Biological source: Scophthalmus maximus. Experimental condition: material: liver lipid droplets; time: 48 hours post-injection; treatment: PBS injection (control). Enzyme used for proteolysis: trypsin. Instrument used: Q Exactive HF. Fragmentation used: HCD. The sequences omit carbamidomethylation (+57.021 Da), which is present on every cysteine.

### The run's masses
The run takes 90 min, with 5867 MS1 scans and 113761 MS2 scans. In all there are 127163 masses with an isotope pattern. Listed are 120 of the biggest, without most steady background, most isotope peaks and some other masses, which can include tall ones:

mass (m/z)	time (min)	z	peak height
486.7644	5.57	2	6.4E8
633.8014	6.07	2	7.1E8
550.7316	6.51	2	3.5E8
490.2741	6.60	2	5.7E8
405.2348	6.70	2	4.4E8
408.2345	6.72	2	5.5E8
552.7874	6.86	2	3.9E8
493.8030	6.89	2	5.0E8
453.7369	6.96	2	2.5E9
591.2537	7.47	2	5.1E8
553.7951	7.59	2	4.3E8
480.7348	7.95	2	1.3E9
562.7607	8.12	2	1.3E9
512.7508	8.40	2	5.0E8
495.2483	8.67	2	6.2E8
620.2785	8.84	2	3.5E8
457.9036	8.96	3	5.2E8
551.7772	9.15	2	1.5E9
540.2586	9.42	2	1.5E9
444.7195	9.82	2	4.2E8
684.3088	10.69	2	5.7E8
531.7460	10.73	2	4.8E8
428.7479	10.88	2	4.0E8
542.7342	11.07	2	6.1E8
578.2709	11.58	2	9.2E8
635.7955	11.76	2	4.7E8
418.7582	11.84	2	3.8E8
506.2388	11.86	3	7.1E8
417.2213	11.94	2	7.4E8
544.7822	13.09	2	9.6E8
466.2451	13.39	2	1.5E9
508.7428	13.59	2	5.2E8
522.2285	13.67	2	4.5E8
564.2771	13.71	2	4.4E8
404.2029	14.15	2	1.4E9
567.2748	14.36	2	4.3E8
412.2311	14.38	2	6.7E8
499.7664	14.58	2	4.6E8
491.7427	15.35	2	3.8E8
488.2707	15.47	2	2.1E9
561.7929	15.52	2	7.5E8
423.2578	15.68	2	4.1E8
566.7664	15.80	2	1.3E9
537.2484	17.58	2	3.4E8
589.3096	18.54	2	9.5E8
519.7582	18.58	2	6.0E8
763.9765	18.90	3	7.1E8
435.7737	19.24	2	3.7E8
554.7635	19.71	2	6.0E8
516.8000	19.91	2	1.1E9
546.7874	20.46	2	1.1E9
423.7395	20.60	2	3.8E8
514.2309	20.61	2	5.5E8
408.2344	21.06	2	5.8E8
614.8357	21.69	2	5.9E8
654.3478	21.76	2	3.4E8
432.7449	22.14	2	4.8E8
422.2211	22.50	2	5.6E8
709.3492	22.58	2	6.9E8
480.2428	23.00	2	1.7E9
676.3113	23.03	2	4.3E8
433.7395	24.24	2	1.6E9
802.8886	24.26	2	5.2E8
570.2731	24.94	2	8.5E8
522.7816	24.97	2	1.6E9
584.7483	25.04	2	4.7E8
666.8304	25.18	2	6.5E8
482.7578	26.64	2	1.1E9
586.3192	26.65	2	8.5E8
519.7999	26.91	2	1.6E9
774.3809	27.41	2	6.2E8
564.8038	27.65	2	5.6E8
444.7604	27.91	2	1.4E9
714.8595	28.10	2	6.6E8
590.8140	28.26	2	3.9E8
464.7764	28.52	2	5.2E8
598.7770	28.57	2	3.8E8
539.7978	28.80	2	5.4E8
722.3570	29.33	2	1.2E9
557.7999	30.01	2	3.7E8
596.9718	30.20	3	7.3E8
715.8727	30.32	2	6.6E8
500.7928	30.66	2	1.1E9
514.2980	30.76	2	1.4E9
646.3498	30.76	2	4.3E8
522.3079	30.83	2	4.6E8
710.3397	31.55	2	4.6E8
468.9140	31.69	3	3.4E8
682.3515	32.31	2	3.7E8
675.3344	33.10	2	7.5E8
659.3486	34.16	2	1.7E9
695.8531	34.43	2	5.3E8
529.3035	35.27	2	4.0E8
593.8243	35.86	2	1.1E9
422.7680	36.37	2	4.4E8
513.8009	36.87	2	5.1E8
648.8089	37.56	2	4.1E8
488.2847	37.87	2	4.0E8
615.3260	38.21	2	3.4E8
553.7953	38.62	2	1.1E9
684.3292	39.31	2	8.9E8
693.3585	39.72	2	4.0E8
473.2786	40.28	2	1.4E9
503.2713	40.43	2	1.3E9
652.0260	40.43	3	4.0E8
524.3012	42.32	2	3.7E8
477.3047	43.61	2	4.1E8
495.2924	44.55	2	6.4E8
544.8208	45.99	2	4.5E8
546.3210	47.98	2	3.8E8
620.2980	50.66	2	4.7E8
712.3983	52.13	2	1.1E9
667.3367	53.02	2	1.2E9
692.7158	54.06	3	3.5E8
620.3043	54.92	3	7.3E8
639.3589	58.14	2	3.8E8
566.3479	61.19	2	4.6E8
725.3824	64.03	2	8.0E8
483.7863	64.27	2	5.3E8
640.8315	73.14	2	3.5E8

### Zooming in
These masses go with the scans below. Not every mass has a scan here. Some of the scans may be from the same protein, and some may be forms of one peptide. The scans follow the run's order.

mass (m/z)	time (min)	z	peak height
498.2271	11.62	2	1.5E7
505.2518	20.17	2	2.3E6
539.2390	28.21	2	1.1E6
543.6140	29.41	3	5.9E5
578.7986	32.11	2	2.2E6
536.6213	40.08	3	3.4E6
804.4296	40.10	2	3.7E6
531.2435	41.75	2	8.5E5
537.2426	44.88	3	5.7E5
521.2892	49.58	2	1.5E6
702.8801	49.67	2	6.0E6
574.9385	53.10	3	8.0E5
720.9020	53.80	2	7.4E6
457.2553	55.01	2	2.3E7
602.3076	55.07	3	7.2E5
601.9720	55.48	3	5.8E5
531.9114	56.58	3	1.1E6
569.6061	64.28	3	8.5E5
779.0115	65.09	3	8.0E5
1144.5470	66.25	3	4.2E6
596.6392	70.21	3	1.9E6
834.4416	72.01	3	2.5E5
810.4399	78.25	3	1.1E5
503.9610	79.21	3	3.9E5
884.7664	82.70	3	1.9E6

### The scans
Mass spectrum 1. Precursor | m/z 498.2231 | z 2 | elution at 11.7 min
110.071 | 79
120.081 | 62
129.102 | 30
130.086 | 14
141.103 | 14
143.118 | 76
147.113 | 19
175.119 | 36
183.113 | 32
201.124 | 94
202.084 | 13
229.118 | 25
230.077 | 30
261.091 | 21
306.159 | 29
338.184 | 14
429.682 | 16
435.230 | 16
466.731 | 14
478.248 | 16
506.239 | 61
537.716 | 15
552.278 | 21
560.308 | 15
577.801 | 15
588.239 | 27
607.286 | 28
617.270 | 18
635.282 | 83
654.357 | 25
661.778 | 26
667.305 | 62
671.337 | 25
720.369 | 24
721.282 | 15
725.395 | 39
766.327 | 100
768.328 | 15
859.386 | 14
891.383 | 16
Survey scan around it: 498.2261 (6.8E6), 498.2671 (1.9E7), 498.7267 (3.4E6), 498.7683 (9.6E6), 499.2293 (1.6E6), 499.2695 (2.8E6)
Candidate: EVMEAEMR isolated at M+1 (prob. 0.90) / NDVDFTER (prob. 0.10)
The evidence is split between these peptides.
Protein: MICOS complex subunit MIC60 (immt, A0A2U9C7P0)
Assigned peaks for the leading candidate:
y6	766.327
a2	201.124
y5	635.282
y4	506.239
y1	175.119
y2	306.159
b2	229.118
y5-18	617.270

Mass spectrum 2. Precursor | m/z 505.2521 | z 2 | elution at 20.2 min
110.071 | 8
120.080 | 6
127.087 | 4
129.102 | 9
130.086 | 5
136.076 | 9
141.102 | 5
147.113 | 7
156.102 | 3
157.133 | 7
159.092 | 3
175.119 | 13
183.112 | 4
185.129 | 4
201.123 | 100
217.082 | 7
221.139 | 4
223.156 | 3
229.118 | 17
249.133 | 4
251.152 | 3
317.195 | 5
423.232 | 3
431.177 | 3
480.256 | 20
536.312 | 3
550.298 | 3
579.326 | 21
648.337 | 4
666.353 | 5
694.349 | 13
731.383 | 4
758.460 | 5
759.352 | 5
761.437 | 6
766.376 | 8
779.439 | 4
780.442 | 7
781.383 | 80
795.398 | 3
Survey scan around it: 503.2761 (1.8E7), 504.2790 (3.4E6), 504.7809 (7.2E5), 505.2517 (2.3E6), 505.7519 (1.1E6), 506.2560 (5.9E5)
Candidate: DISDVYAAR (prob. 0.99)
Protein: 2-methoxy-6-polyprenyl-1,4-benzoquinol methylase, mitochondrial (COQ5, A0A6A4SJG8)
Assigned peaks:
a2	201.123
y7	781.383
y5	579.326
y4	480.256
b2	229.118
y1	175.119
y6	694.349
Imm-Y	136.076
y3	317.195
b4	431.177

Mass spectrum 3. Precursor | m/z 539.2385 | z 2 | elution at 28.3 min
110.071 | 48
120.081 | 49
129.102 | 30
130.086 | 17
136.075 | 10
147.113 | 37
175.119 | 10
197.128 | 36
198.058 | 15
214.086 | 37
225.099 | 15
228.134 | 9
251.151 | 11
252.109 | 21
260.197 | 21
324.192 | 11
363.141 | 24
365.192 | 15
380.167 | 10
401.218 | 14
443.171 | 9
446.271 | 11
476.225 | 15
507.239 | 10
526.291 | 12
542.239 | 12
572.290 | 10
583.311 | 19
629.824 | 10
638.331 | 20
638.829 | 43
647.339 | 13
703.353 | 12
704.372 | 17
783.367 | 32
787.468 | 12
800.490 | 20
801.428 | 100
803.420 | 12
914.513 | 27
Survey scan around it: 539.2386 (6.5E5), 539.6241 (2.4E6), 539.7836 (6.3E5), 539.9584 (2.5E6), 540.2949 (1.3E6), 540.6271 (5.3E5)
Candidate: FM[Oxidation]CLEFSK (prob. 0.90)
Protein: 2-methoxy-6-polyprenyl-1,4-benzoquinol methylase, mitochondrial (COQ5, A0A6A4SJG8)
Assigned peaks:
Imm-F	120.081
y1	147.113
y6	783.367
y1-18	129.102
y1-17	130.086
precursor-64^2	507.239

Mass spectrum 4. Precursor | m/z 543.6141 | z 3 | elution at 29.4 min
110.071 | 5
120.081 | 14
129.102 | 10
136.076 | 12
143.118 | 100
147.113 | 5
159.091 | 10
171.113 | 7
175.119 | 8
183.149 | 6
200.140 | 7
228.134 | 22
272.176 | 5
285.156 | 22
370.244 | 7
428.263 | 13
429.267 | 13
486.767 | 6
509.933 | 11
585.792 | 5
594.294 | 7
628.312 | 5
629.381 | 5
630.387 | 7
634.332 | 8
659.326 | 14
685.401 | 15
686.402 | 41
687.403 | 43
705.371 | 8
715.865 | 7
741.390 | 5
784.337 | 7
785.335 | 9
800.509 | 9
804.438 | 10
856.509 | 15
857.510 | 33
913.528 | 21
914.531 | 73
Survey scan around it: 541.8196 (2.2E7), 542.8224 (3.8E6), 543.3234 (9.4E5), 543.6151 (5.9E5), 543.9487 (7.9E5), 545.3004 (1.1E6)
Candidate: TPLFSDVQLHQSEK (prob. 0.90)
Protein: PX domain-containing protein kinase-like protein (PXK, A0A8D3CEG6)
Assigned peaks:
Imm-F	120.081
y11^2	659.326
y13^3	509.933
y1-18	129.102
a2	171.113
y12^2	715.865
Imm-H	110.071
y1	147.113
y5	628.312
y6	741.390
y10^2	585.792

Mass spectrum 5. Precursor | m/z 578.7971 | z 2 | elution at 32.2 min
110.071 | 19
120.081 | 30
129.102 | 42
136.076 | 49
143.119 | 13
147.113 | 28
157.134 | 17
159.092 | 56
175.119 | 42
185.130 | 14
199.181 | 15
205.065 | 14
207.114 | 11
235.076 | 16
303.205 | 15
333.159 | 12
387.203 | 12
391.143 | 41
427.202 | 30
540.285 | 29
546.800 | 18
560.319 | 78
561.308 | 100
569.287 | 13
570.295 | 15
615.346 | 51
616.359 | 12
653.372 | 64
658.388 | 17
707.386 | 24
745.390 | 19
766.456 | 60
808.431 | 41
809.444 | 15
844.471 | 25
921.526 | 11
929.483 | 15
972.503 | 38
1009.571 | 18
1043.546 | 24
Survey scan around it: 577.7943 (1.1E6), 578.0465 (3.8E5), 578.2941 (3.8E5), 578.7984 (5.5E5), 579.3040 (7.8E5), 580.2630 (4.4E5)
Candidate: M[Oxidation]GWILIHDR (prob. 0.90)
Protein: Tyrosine aminotransferase (F2P81_006725, A0A6A4T3U5)
Assigned peaks:
y5	653.372
y6	766.456
Imm-W	159.092
y1	175.119
b3	391.143
y3	427.202
y4	540.285
Imm-H	110.071
y8	1009.571
precursor-64^2	546.800
precursor-17^2	570.295
b2	205.065

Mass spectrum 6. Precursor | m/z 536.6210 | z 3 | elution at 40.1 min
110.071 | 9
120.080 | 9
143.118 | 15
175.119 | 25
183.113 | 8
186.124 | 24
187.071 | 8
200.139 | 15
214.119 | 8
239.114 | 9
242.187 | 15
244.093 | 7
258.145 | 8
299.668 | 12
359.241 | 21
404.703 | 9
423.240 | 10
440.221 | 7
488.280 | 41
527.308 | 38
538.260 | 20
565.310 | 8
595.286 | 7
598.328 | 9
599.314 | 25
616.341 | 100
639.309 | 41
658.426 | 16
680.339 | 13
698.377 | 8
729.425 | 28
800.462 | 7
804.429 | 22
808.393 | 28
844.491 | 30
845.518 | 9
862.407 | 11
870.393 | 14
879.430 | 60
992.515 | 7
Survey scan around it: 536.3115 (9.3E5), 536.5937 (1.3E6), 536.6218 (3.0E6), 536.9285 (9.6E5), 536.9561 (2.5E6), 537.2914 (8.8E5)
Candidate: NVTHIDQALQEALR (prob. 0.99)
Protein: 2-methoxy-6-polyprenyl-1,4-benzoquinol methylase, mitochondrial (COQ5, A0A6A4SJG8)
Assigned peaks:
y5	616.341
b8	879.430
y4	488.280
b7	808.393
y6	729.425
y1	175.119
y5-17	599.314
a2	186.124
precursor^2	804.429
y3	359.241
b6	680.339
y5-18^2	299.668
b8-17	862.407
Imm-H	110.071
b7^2	404.703
int. TH	239.114
y5-18	598.328
b2	214.119
b5	565.310
b8^2	440.221
int. DQ	244.093
b9	992.515
y7	800.462

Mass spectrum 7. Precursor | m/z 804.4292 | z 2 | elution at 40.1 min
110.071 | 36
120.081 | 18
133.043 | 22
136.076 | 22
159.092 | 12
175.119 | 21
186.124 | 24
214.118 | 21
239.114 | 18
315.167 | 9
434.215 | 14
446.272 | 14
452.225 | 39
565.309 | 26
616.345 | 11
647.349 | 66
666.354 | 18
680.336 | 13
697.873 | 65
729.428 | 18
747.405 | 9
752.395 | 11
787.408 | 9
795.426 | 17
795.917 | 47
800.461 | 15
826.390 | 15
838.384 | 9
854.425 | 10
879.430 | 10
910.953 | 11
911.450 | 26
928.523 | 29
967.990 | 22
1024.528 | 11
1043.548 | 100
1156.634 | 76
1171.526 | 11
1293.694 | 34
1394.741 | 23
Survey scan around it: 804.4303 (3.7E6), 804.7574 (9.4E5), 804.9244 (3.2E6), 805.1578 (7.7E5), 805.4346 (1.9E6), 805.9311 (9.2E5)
The same neutral mass as scan 6, at another charge and at about the same time. The peaks in common include that scan's b2, b5, b6, b8, y1, y5, y6 and y7.
Candidate: NVTHIDQALQEALR (prob. 0.99)
Protein: 2-methoxy-6-polyprenyl-1,4-benzoquinol methylase, mitochondrial (COQ5, A0A6A4SJG8)
Assigned peaks:
y9	1043.548
y10	1156.634
y11^2	647.349
y12^2	697.873
precursor-17^2	795.917
b4	452.225
Imm-H	110.071
y11	1293.694
y8	928.523
b5	565.309
a2	186.124
y12	1394.741
y1	175.119
b2	214.118
int. TH	239.114
y6	729.428
precursor-18^2	795.426
y7	800.461
b4-18	434.215
b6	680.336
y5	616.345
b8	879.430
y13^2	747.405
b3	315.167

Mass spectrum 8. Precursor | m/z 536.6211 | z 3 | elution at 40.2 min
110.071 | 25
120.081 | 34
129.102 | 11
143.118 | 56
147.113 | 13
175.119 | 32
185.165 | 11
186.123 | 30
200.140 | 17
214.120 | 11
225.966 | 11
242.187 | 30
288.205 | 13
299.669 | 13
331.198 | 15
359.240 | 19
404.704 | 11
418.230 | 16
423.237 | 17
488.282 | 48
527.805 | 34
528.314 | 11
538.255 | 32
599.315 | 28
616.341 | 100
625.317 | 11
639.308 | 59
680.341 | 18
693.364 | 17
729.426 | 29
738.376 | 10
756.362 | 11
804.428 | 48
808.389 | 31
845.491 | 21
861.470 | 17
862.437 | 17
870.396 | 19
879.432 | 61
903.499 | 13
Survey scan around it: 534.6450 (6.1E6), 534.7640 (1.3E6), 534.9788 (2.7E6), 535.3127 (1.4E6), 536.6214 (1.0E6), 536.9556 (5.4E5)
The same precursor as scan 6 and at about the same time. Shared peaks include scan 6's b7, b7^2, b8, y1, y3, y4, y5 and y6.
Candidate: NVTHIDQALQEALR (prob. 0.99)
Protein: 2-methoxy-6-polyprenyl-1,4-benzoquinol methylase, mitochondrial (COQ5, A0A6A4SJG8)
Assigned peaks:
y5	616.341
b8	879.432
y4	488.282
precursor^2	804.428
y1	175.119
b7	808.389
a2	186.123
y6	729.426
y5-17	599.315
Imm-H	110.071
y3	359.240
b6	680.341
y5-18^2	299.669
y2	288.205
b11^2	625.317
b2	214.120
b7^2	404.704
Probably mixed in: VSHLMGMNVTDFTR (3+), giving y3 423.237, y5 639.308, y6 738.376, b8 870.396

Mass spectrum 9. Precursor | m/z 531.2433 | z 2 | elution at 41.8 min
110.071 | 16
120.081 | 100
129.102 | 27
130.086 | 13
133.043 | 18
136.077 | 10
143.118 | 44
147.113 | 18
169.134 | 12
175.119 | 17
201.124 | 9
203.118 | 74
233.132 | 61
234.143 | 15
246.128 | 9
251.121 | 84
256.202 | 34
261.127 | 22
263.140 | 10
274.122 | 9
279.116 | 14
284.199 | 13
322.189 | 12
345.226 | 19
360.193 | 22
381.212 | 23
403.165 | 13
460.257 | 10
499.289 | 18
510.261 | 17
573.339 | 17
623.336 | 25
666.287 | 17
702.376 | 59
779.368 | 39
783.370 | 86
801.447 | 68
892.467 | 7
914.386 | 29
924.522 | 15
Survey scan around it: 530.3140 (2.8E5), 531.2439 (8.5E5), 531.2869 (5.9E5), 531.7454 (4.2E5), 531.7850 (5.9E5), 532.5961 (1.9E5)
Candidate: FMCLEFSK (prob. 0.99)
Protein: 2-methoxy-6-polyprenyl-1,4-benzoquinol methylase, mitochondrial (COQ5, A0A6A4SJG8)
Assigned peaks:
Imm-F	120.081
y6	783.370
a2	251.121
y1-18	129.102
y5	623.336
y3	381.212
Imm-C(cam)	133.043
y1	147.113
y4	510.261
y2	234.143
b2	279.116
int. CLE	403.165
y1-17	130.086
Probably mixed in: M[Oxidation]LVELDLGR (2+), giving y1 175.119, b2 261.127, y3 345.226, b3 360.193, y5 573.339, y6 702.376, y7 801.447

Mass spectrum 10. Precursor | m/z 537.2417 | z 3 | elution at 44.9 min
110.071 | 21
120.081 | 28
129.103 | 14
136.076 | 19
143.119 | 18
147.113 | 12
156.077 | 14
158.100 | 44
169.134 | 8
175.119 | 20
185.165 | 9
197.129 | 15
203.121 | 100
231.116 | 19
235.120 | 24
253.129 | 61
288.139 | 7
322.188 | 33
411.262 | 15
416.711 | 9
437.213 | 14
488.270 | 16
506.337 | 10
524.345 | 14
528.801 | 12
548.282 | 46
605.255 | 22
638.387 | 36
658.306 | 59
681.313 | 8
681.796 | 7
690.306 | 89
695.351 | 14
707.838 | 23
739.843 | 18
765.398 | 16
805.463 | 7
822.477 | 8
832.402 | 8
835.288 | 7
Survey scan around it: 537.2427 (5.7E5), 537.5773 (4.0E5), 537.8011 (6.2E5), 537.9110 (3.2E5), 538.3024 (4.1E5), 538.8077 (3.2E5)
Candidate: MVGIDM[Oxidation]DHFPEFR (prob. 0.99)
Protein: Tyrosine aminotransferase (F2P81_006725, A0A6A4T3U5)
Assigned peaks:
a2	203.121
y11^2	690.306
y11-64^2	658.306
y4	548.282
y2	322.188
Imm-F	120.081
y12-64^2	707.838
y9^2	605.255
Imm-H	110.071
y1	175.119
b2	231.116
y12^2	739.843
y5	695.351
y6^2	416.711
y6	832.402
b3	288.139
y11-17^2	681.796

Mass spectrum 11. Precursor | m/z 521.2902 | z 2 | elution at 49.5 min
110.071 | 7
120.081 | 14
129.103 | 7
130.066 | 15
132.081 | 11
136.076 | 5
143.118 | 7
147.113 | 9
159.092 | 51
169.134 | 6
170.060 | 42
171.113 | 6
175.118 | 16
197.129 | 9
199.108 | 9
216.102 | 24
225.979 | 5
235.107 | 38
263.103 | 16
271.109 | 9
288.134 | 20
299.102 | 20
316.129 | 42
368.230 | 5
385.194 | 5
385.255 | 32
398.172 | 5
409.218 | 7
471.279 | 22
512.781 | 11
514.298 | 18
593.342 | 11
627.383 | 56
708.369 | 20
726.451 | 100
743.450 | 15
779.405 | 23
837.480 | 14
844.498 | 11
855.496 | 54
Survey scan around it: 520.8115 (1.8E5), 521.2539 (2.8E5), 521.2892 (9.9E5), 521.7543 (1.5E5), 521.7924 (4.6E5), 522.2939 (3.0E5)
Candidate: WEVLEPLR (prob. 0.99)
Protein: PX domain-containing protein kinase-like protein (PXK, A0A8D3CEG6)
Assigned peaks:
y6	726.451
y5	627.383
y7	855.496
Imm-W	159.092
b2	316.129
y3	385.255
a2	288.134
y4	514.298
y1	175.118
y7-18	837.480
precursor-17^2	512.781
y3-17	368.230
Probably mixed in: DFADAISFR (2+), giving b2 263.103, y3 409.218, y5 593.342, y6 708.369, y7 779.405

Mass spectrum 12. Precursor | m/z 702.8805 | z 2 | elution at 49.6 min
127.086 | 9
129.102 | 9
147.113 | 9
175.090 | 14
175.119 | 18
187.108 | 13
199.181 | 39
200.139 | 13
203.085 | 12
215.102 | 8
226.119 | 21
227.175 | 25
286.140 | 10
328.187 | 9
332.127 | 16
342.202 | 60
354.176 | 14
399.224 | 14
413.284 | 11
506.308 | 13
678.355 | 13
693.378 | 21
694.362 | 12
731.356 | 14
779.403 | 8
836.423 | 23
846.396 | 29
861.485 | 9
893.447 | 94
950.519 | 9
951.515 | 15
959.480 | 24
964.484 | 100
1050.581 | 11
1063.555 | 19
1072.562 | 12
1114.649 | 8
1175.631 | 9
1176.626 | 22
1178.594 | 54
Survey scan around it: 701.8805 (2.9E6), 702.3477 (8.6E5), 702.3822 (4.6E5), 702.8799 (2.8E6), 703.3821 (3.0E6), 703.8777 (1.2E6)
Candidate: LLDVAGGTGDIAFR (prob. 0.99)
Protein: 2-methoxy-6-polyprenyl-1,4-benzoquinol methylase, mitochondrial (COQ5, A0A6A4SJG8)
Assigned peaks:
y10	964.484
y9	893.447
b3	342.202
a2	199.181
b2	227.175
y8	836.423
y11	1063.555
y1	175.119
int. LDVA	399.224
y6	678.355
y4	506.308
int. DV-28	187.108
precursor-17^2	694.362
int. DVA	286.140
int. LDV	328.187
int. DV	215.102
y7	779.403
Probably mixed in: AMELLDGDDGVLR (2+), giving b2 203.085, b3 332.127, y8 846.396, y9 959.480, y10 1072.562

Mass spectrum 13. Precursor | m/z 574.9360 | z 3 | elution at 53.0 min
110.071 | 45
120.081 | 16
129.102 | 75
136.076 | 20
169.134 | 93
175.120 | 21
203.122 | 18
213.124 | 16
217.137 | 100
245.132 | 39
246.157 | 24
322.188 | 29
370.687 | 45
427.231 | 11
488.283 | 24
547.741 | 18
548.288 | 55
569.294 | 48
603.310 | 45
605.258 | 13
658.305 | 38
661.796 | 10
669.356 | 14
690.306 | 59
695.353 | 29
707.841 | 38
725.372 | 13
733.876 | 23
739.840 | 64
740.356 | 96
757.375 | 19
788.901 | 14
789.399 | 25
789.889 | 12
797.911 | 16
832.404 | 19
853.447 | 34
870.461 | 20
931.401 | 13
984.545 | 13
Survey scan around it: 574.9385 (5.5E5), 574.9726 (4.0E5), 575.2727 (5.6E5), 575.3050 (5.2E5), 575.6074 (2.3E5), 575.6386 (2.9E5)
Against scan 10, the neutral mass is about 113.08 Da heavier. The peaks in common include that scan's y1, y2, y4, y5, y6, y9^2, y11^2 and y12^2.
Candidate: LMVGIDM[Oxidation]DHFPEFR (prob. 0.99)
Protein: Tyrosine aminotransferase (F2P81_006725, A0A6A4T3U5)
Assigned peaks:
a2	217.137
y12^2	739.840
y11^2	690.306
y4	548.288
Imm-H	110.071
b2	245.132
y12-64^2	707.841
y11-64^2	658.305
y5	695.353
y2	322.188
y1	175.120
y6	832.404
y8^2	547.741
Imm-F	120.081
y9^2	605.258
y10^2	661.796

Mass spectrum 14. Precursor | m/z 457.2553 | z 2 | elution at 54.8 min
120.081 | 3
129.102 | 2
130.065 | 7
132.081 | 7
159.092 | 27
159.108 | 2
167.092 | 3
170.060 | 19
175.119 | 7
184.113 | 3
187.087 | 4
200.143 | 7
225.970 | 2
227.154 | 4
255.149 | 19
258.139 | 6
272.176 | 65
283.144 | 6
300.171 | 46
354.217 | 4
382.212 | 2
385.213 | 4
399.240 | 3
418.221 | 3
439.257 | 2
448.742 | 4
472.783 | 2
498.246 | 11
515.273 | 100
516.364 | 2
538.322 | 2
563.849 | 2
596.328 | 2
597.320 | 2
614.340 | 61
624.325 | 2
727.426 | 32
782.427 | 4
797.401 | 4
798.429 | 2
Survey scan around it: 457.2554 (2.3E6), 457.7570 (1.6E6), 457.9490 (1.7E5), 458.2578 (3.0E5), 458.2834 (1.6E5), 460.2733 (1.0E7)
Candidate: WLVPGWR (prob. 0.99)
Protein: Tyrosine aminotransferase (F2P81_006725, A0A6A4T3U5)
Assigned peaks:
y4	515.273
a2	272.176
y5	614.340
b2	300.171
y6	727.426
Imm-W	159.092
y4-17	498.246
y1	175.119
y4^2	258.139
precursor-17^2	448.742
b3	399.240
y3	418.221
y5-17	597.320

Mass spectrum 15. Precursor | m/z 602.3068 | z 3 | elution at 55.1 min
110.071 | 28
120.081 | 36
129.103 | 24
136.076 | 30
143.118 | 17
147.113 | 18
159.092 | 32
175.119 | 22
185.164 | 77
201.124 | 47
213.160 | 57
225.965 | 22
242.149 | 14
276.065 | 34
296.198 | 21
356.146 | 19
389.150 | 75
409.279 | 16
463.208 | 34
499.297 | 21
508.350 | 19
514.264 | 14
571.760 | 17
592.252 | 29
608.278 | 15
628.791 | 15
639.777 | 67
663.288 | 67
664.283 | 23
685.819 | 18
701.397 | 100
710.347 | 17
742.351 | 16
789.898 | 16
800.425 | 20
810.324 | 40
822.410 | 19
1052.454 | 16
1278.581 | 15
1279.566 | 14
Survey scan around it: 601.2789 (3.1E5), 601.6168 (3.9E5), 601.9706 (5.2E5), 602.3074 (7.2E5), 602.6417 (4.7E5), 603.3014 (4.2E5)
Candidate: IVLTVPEELM[Oxidation]AEACGR isolated at M+1 (prob. 0.99)
Protein: Tyrosine aminotransferase (F2P81_006725, A0A6A4T3U5)
Assigned peaks:
a2	185.164
y11^2	639.777
y6	663.288
b2	213.160
y7	810.324
y4	463.208
y5	592.252
y1	175.119
b5-18	508.350
int. PEE	356.146
y9	1052.454
b4-18	409.279

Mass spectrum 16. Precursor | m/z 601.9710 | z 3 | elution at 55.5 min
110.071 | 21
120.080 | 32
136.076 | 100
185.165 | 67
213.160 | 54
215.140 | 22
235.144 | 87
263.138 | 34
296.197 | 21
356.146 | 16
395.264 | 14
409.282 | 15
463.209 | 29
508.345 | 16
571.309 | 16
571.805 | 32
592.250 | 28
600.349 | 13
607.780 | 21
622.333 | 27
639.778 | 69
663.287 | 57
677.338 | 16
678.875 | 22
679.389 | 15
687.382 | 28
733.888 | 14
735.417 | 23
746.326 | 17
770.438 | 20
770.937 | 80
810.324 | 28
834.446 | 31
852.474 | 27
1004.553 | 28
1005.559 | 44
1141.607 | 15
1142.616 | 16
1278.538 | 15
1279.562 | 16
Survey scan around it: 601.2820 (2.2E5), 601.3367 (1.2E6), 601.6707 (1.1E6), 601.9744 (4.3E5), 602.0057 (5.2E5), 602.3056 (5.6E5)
Candidate: IVLTVPEELM[Oxidation]AEACGR (prob. 0.90)
Protein: Tyrosine aminotransferase (F2P81_006725, A0A6A4T3U5)
Assigned peaks:
y11^2	639.778
a2	185.165
y6	663.287
b2	213.160
y4	463.209
y5	592.250
y7	810.324
y11-64^2	607.780
y7-64	746.326
b10 M+1	1142.616
b5-18	508.345
int. PEE	356.146
y11	1278.538
b10	1141.607
b4-18	409.282
Probably mixed in: VYAILTHGIFSGPAISR (3+), giving b2 263.138, y6 600.349, y7 687.382, y8 834.446, y10 1004.553

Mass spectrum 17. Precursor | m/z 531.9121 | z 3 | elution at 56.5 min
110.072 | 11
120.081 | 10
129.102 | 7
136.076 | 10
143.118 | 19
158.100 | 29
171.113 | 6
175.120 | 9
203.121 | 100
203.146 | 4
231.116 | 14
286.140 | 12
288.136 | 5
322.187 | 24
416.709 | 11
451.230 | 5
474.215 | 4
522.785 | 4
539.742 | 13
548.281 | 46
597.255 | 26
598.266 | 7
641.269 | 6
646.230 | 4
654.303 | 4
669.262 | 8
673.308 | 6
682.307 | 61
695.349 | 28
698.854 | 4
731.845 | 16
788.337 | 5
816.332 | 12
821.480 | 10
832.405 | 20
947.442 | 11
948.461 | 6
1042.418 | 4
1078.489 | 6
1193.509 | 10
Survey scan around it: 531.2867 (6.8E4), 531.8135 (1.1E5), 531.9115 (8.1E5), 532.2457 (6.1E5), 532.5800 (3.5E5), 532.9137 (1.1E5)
Compared with scan 10, the neutral mass is about 15.99 Da lighter. Shared peaks include that scan's b2, b3, y1, y2, y4, y5, y6 and y6^2. Moved by the same mass, divided by the ion's charge: scan 10's y9^2 to 597.255, y11^2 to 682.307, y12^2 to 731.845.
Candidate: MVGIDMDHFPEFR (prob. 0.99)
Protein: Tyrosine aminotransferase (F2P81_006725, A0A6A4T3U5)
Assigned peaks:
a2	203.121
y11^2	682.307
y4	548.281
y5	695.349
y9^2	597.255
y2	322.187
y6	832.405
int. GI-28	143.118
y12^2	731.845
b2	231.116
y8^2	539.742
int. GID	286.140
Imm-H	110.072
y6^2	416.709
y7	947.442
Imm-F	120.081
y9	1193.509
y1	175.120
y8	1078.489
y11-18^2	673.308
int. GI	171.113
b3	288.136
y3	451.230
y7^2	474.215

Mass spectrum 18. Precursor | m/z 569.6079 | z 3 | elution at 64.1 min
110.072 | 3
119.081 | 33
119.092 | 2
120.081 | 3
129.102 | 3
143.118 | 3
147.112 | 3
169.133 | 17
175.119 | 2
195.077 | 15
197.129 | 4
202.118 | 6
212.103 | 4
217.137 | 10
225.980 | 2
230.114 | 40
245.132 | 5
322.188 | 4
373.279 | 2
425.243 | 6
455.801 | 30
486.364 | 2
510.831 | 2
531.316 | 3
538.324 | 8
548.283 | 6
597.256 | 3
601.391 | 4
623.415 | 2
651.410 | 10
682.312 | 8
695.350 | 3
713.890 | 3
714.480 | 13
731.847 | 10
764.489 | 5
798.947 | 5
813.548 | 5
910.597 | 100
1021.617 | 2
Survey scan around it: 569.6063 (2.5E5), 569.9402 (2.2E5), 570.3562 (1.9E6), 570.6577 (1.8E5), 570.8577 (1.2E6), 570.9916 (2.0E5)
Relative to scan 13, this peptide measures about 15.98 Da lighter. Shared peaks include that scan's b2, y1, y2, y4 and y5. Shifted by that mass, divided by the ion's charge: that scan's y9^2 to 597.256, y11^2 to 682.312, y12^2 to 731.847.
Candidate: LMVGIDMDHFPEFR (prob. 0.90)
Protein: Tyrosine aminotransferase (F2P81_006725, A0A6A4T3U5)
Assigned peaks:
a2	217.137
y12^2	731.847
y11^2	682.312
y4	548.283
b2	245.132
y2	322.188
y9^2	597.256
y5	695.350
Imm-F	120.081
Imm-H	110.072
y1	175.119

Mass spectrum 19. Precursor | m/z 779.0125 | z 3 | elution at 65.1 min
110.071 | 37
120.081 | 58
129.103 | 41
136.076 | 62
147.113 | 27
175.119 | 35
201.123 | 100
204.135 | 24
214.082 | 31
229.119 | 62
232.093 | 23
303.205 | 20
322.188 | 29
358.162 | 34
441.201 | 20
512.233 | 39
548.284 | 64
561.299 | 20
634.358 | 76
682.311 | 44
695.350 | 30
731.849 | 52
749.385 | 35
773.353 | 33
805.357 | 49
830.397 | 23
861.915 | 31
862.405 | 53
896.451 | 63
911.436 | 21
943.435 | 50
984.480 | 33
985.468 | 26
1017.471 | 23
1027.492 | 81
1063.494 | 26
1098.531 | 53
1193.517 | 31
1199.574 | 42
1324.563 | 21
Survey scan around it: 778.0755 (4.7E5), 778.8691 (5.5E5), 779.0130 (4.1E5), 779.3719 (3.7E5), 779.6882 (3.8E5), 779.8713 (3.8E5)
Relative to scan 13, this peptide measures about 612.23 Da heavier. Shared peaks include scan 13's y1, y2, y4 and y5.
Candidate: SSGAM[Oxidation]YLM[Oxidation]VGIDMDHFPEFR (prob. 0.99)
Protein: Tyrosine aminotransferase (F2P81_006725, A0A6A4T3U5)
Assigned peaks:
y4	548.284
Imm-Y	136.076
Imm-F	120.081
y12^2	731.849
y15^2	943.435
y13^2	805.357
y11^2	682.311
Imm-H	110.071
y1	175.119
y14^2	861.915
y9	1193.517
b3-18	214.082
y5	695.350
y2	322.188
b3	232.093
y15-64^2	911.436
Probably mixed in: DLETAMFDPSFVGK (2+), giving y1 147.113, y2 204.135, b2 229.119, y3 303.205, b3 358.162, y6 634.358, y7 749.385, y8 896.451, y9 1027.492, y10 1098.531, y11 1199.574

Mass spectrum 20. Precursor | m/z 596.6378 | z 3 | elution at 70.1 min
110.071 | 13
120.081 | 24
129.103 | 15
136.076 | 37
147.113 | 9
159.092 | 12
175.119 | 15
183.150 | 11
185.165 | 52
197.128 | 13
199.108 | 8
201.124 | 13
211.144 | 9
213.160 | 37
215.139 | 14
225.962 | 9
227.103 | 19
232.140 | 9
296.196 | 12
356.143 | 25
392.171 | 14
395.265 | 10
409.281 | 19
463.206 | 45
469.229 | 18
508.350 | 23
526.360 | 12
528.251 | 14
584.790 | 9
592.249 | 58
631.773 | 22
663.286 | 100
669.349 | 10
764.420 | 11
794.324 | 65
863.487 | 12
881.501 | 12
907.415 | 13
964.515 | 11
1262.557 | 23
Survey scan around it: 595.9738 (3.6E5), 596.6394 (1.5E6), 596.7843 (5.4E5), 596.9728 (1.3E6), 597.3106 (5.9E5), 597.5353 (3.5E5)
Against scan 16, the neutral mass is about 16.00 Da lighter. The peaks in common include scan 16's b2, y4, y5 and y6. Shifted by that mass, divided by the ion's charge: that scan's y7 to 794.324, y11 to 1262.557, y11^2 to 631.773.
Candidate: IVLTVPEELMAEACGR (prob. 0.99)
Protein: Tyrosine aminotransferase (F2P81_006725, A0A6A4T3U5)
Assigned peaks:
y6	663.286
y7	794.324
y5	592.249
a2	185.165
y4	463.206
b2	213.160
int. PEE	356.143
b5-18	508.350
y11	1262.557
y11^2	631.773
int. PE	227.103
b4-18	409.281
int. PEEL	469.229
y1	175.119
y3	392.171
int. LT	215.139
int. VP	197.128
int. TV	201.124
y8	907.415
b8-18	863.487
b8	881.501
b5	526.360
y2	232.140
int. PE-28	199.108

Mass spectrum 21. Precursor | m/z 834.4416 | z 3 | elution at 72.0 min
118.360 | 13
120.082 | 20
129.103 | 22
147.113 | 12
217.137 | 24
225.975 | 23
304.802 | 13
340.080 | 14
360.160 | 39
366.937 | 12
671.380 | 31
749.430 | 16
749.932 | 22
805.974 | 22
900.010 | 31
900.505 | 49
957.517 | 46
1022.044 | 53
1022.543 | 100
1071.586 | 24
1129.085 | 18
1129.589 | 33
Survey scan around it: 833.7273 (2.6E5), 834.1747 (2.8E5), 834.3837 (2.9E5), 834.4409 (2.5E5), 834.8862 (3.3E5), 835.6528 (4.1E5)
Candidate: LMDVEN[Deamidated]GMLGVPSALRPSFTPLR (prob. 0.85)
Protein: PX domain-containing protein kinase-like protein (PXK, A0A8D3CEG6)
Assigned peaks:
y19^2 M+1	1022.543
y19^2	1022.044
y17^2 M+1	900.505
y18^2	957.517
b3	360.160
y21^2 M+1	1129.589
y17^2	900.010
y12^2	671.380
a2	217.137
y20^2	1071.586
y14^2 M+1	749.932
y15^2	805.974
Imm-F	120.082
y21^2	1129.085
y14^2	749.430

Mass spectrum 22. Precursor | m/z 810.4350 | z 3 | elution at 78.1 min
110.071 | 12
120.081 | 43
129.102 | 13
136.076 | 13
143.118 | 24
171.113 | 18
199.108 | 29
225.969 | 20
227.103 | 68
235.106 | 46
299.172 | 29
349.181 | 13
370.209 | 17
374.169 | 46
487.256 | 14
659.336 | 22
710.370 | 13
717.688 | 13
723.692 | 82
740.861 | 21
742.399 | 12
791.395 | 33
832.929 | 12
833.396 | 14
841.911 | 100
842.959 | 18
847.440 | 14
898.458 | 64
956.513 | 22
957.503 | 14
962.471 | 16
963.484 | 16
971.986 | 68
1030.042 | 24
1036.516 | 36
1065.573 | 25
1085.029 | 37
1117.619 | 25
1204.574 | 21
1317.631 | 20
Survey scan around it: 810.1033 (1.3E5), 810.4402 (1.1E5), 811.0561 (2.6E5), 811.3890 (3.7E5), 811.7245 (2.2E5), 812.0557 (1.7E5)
Candidate: GLQAFLDSITQHPLLCSSLTVK isolated at M+1 (prob. 0.90)
Protein: PX domain-containing protein kinase-like protein (PXK, A0A8D3CEG6)
Assigned peaks:
Imm-F	120.081
b3	299.172
y10	1117.619
y19^2	1065.573
y18^2	1030.042
a2	143.118
y17^2	956.513
b2	171.113
b4	370.209
y1-18	129.102
y13^2	742.399
Imm-H	110.071

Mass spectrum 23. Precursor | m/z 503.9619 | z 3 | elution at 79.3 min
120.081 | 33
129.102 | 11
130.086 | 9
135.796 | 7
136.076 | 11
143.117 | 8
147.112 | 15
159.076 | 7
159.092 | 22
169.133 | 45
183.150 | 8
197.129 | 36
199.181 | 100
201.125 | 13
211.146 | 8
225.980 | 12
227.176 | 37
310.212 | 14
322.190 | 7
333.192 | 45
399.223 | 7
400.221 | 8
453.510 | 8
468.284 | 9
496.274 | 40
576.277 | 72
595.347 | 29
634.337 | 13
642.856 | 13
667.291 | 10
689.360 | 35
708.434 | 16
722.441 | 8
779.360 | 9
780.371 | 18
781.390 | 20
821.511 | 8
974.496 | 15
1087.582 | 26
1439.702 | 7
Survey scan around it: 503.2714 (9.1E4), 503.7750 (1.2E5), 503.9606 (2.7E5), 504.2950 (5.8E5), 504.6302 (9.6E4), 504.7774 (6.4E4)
Candidate: IIPVLGEVIAGDWK (prob. 0.99)
Protein: 2-methoxy-6-polyprenyl-1,4-benzoquinol methylase, mitochondrial (COQ5, A0A6A4SJG8)
Assigned peaks:
a2	199.181
y5	576.277
int. PV-28	169.133
y2	333.192
int. PVLGE	496.274
b2	227.176
int. PV	197.129
y6	689.360
int. PVLGEV	595.347
y10	1087.582
Imm-W	159.092
y9	974.496
y1	147.112
int. IPV	310.212
y1-18	129.102
y1-17	130.086
int. IP	211.146
b7	722.441
b8	821.511
int. IP-28	183.150
int. VLGE	399.223

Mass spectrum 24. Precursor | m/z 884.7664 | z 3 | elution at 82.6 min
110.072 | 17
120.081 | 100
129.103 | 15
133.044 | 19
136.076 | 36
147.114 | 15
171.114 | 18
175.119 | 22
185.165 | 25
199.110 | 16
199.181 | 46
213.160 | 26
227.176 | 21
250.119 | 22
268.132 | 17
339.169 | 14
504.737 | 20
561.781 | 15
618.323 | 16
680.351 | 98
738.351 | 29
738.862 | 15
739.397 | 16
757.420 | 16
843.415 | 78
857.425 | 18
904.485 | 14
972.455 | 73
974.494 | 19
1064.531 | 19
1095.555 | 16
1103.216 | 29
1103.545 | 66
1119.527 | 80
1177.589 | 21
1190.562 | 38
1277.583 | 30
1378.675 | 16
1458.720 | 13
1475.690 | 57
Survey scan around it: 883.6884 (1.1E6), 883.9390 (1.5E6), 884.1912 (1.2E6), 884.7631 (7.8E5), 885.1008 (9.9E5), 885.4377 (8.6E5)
Candidate: LVTEQSVFCLPTSAFEYPNFFR (prob. 0.99)
Protein: Tyrosine aminotransferase (F2P81_006725, A0A6A4T3U5)
Assigned peaks:
Imm-F	120.081
y5	680.351
y8	1119.527
y6	843.415
y7	972.455
y12	1475.690
y9	1190.562
Imm-Y	136.076
y10	1277.583
y12^2	738.351
b2	213.160
a2	185.165
y1	175.119
b10	1177.589
Imm-C(cam)	133.044
int. PT-28	171.114
b7-18	739.397
int. PT	199.110
b8	904.485

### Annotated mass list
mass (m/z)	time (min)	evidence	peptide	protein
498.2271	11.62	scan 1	EVMEAEMR isolated at M+1	immt
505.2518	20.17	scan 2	DISDVYAAR	COQ5
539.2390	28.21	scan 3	FM[Oxidation]CLEFSK	COQ5
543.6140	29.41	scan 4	TPLFSDVQLHQSEK	PXK
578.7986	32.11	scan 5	M[Oxidation]GWILIHDR	Tyrosine aminotransferase (A0A6A4T3U5)
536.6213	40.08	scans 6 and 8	NVTHIDQALQEALR	COQ5
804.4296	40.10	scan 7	NVTHIDQALQEALR	COQ5
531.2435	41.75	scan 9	FMCLEFSK	COQ5
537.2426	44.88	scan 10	MVGIDM[Oxidation]DHFPEFR	Tyrosine aminotransferase (A0A6A4T3U5)
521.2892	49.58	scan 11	WEVLEPLR	PXK
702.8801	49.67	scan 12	LLDVAGGTGDIAFR	COQ5
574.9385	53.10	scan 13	LMVGIDM[Oxidation]DHFPEFR	Tyrosine aminotransferase (A0A6A4T3U5)
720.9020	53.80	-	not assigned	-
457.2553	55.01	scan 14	WLVPGWR	Tyrosine aminotransferase (A0A6A4T3U5)
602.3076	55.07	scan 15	IVLTVPEELM[Oxidation]AEACGR isolated at M+1	Tyrosine aminotransferase (A0A6A4T3U5)
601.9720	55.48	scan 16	IVLTVPEELM[Oxidation]AEACGR	Tyrosine aminotransferase (A0A6A4T3U5)
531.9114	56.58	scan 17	MVGIDMDHFPEFR	Tyrosine aminotransferase (A0A6A4T3U5)
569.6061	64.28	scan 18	LMVGIDMDHFPEFR	Tyrosine aminotransferase (A0A6A4T3U5)
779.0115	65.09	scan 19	SSGAM[Oxidation]YLM[Oxidation]VGIDMDHFPEFR	Tyrosine aminotransferase (A0A6A4T3U5)
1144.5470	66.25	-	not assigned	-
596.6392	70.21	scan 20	IVLTVPEELMAEACGR	Tyrosine aminotransferase (A0A6A4T3U5)
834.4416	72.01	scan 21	LMDVEN[Deamidated]GMLGVPSALRPSFTPLR	PXK
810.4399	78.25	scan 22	GLQAFLDSITQHPLLCSSLTVK isolated at M+1	PXK
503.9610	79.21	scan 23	IIPVLGEVIAGDWK	COQ5
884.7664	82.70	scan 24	LVTEQSVFCLPTSAFEYPNFFR	Tyrosine aminotransferase (A0A6A4T3U5)

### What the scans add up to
- Scans 2, 3, 6, 7, 8, 9, 12 and 23: 5 peptides of 2-methoxy-6-polyprenyl-1,4-benzoquinol methylase, mitochondrial (COQ5, A0A6A4SJG8). These scans cover residues 108-121, 148-156, 222-235, 243-250 and 267-280 of its 328 residues.
- Scans 4, 11, 21 and 22: 4 peptides of PX domain-containing protein kinase-like protein (PXK, A0A8D3CEG6). These scans cover residues 95-116, 146-153, 303-325 and 393-406 of its 1024 residues.
- Scans 5, 10, 13, 14, 15, 16, 17, 18, 19, 20 and 24: 7 peptides of Tyrosine aminotransferase (F2P81_006725, A0A6A4T3U5). These scans cover residues 592-607, 678-697 and 706-743 of its 764 residues.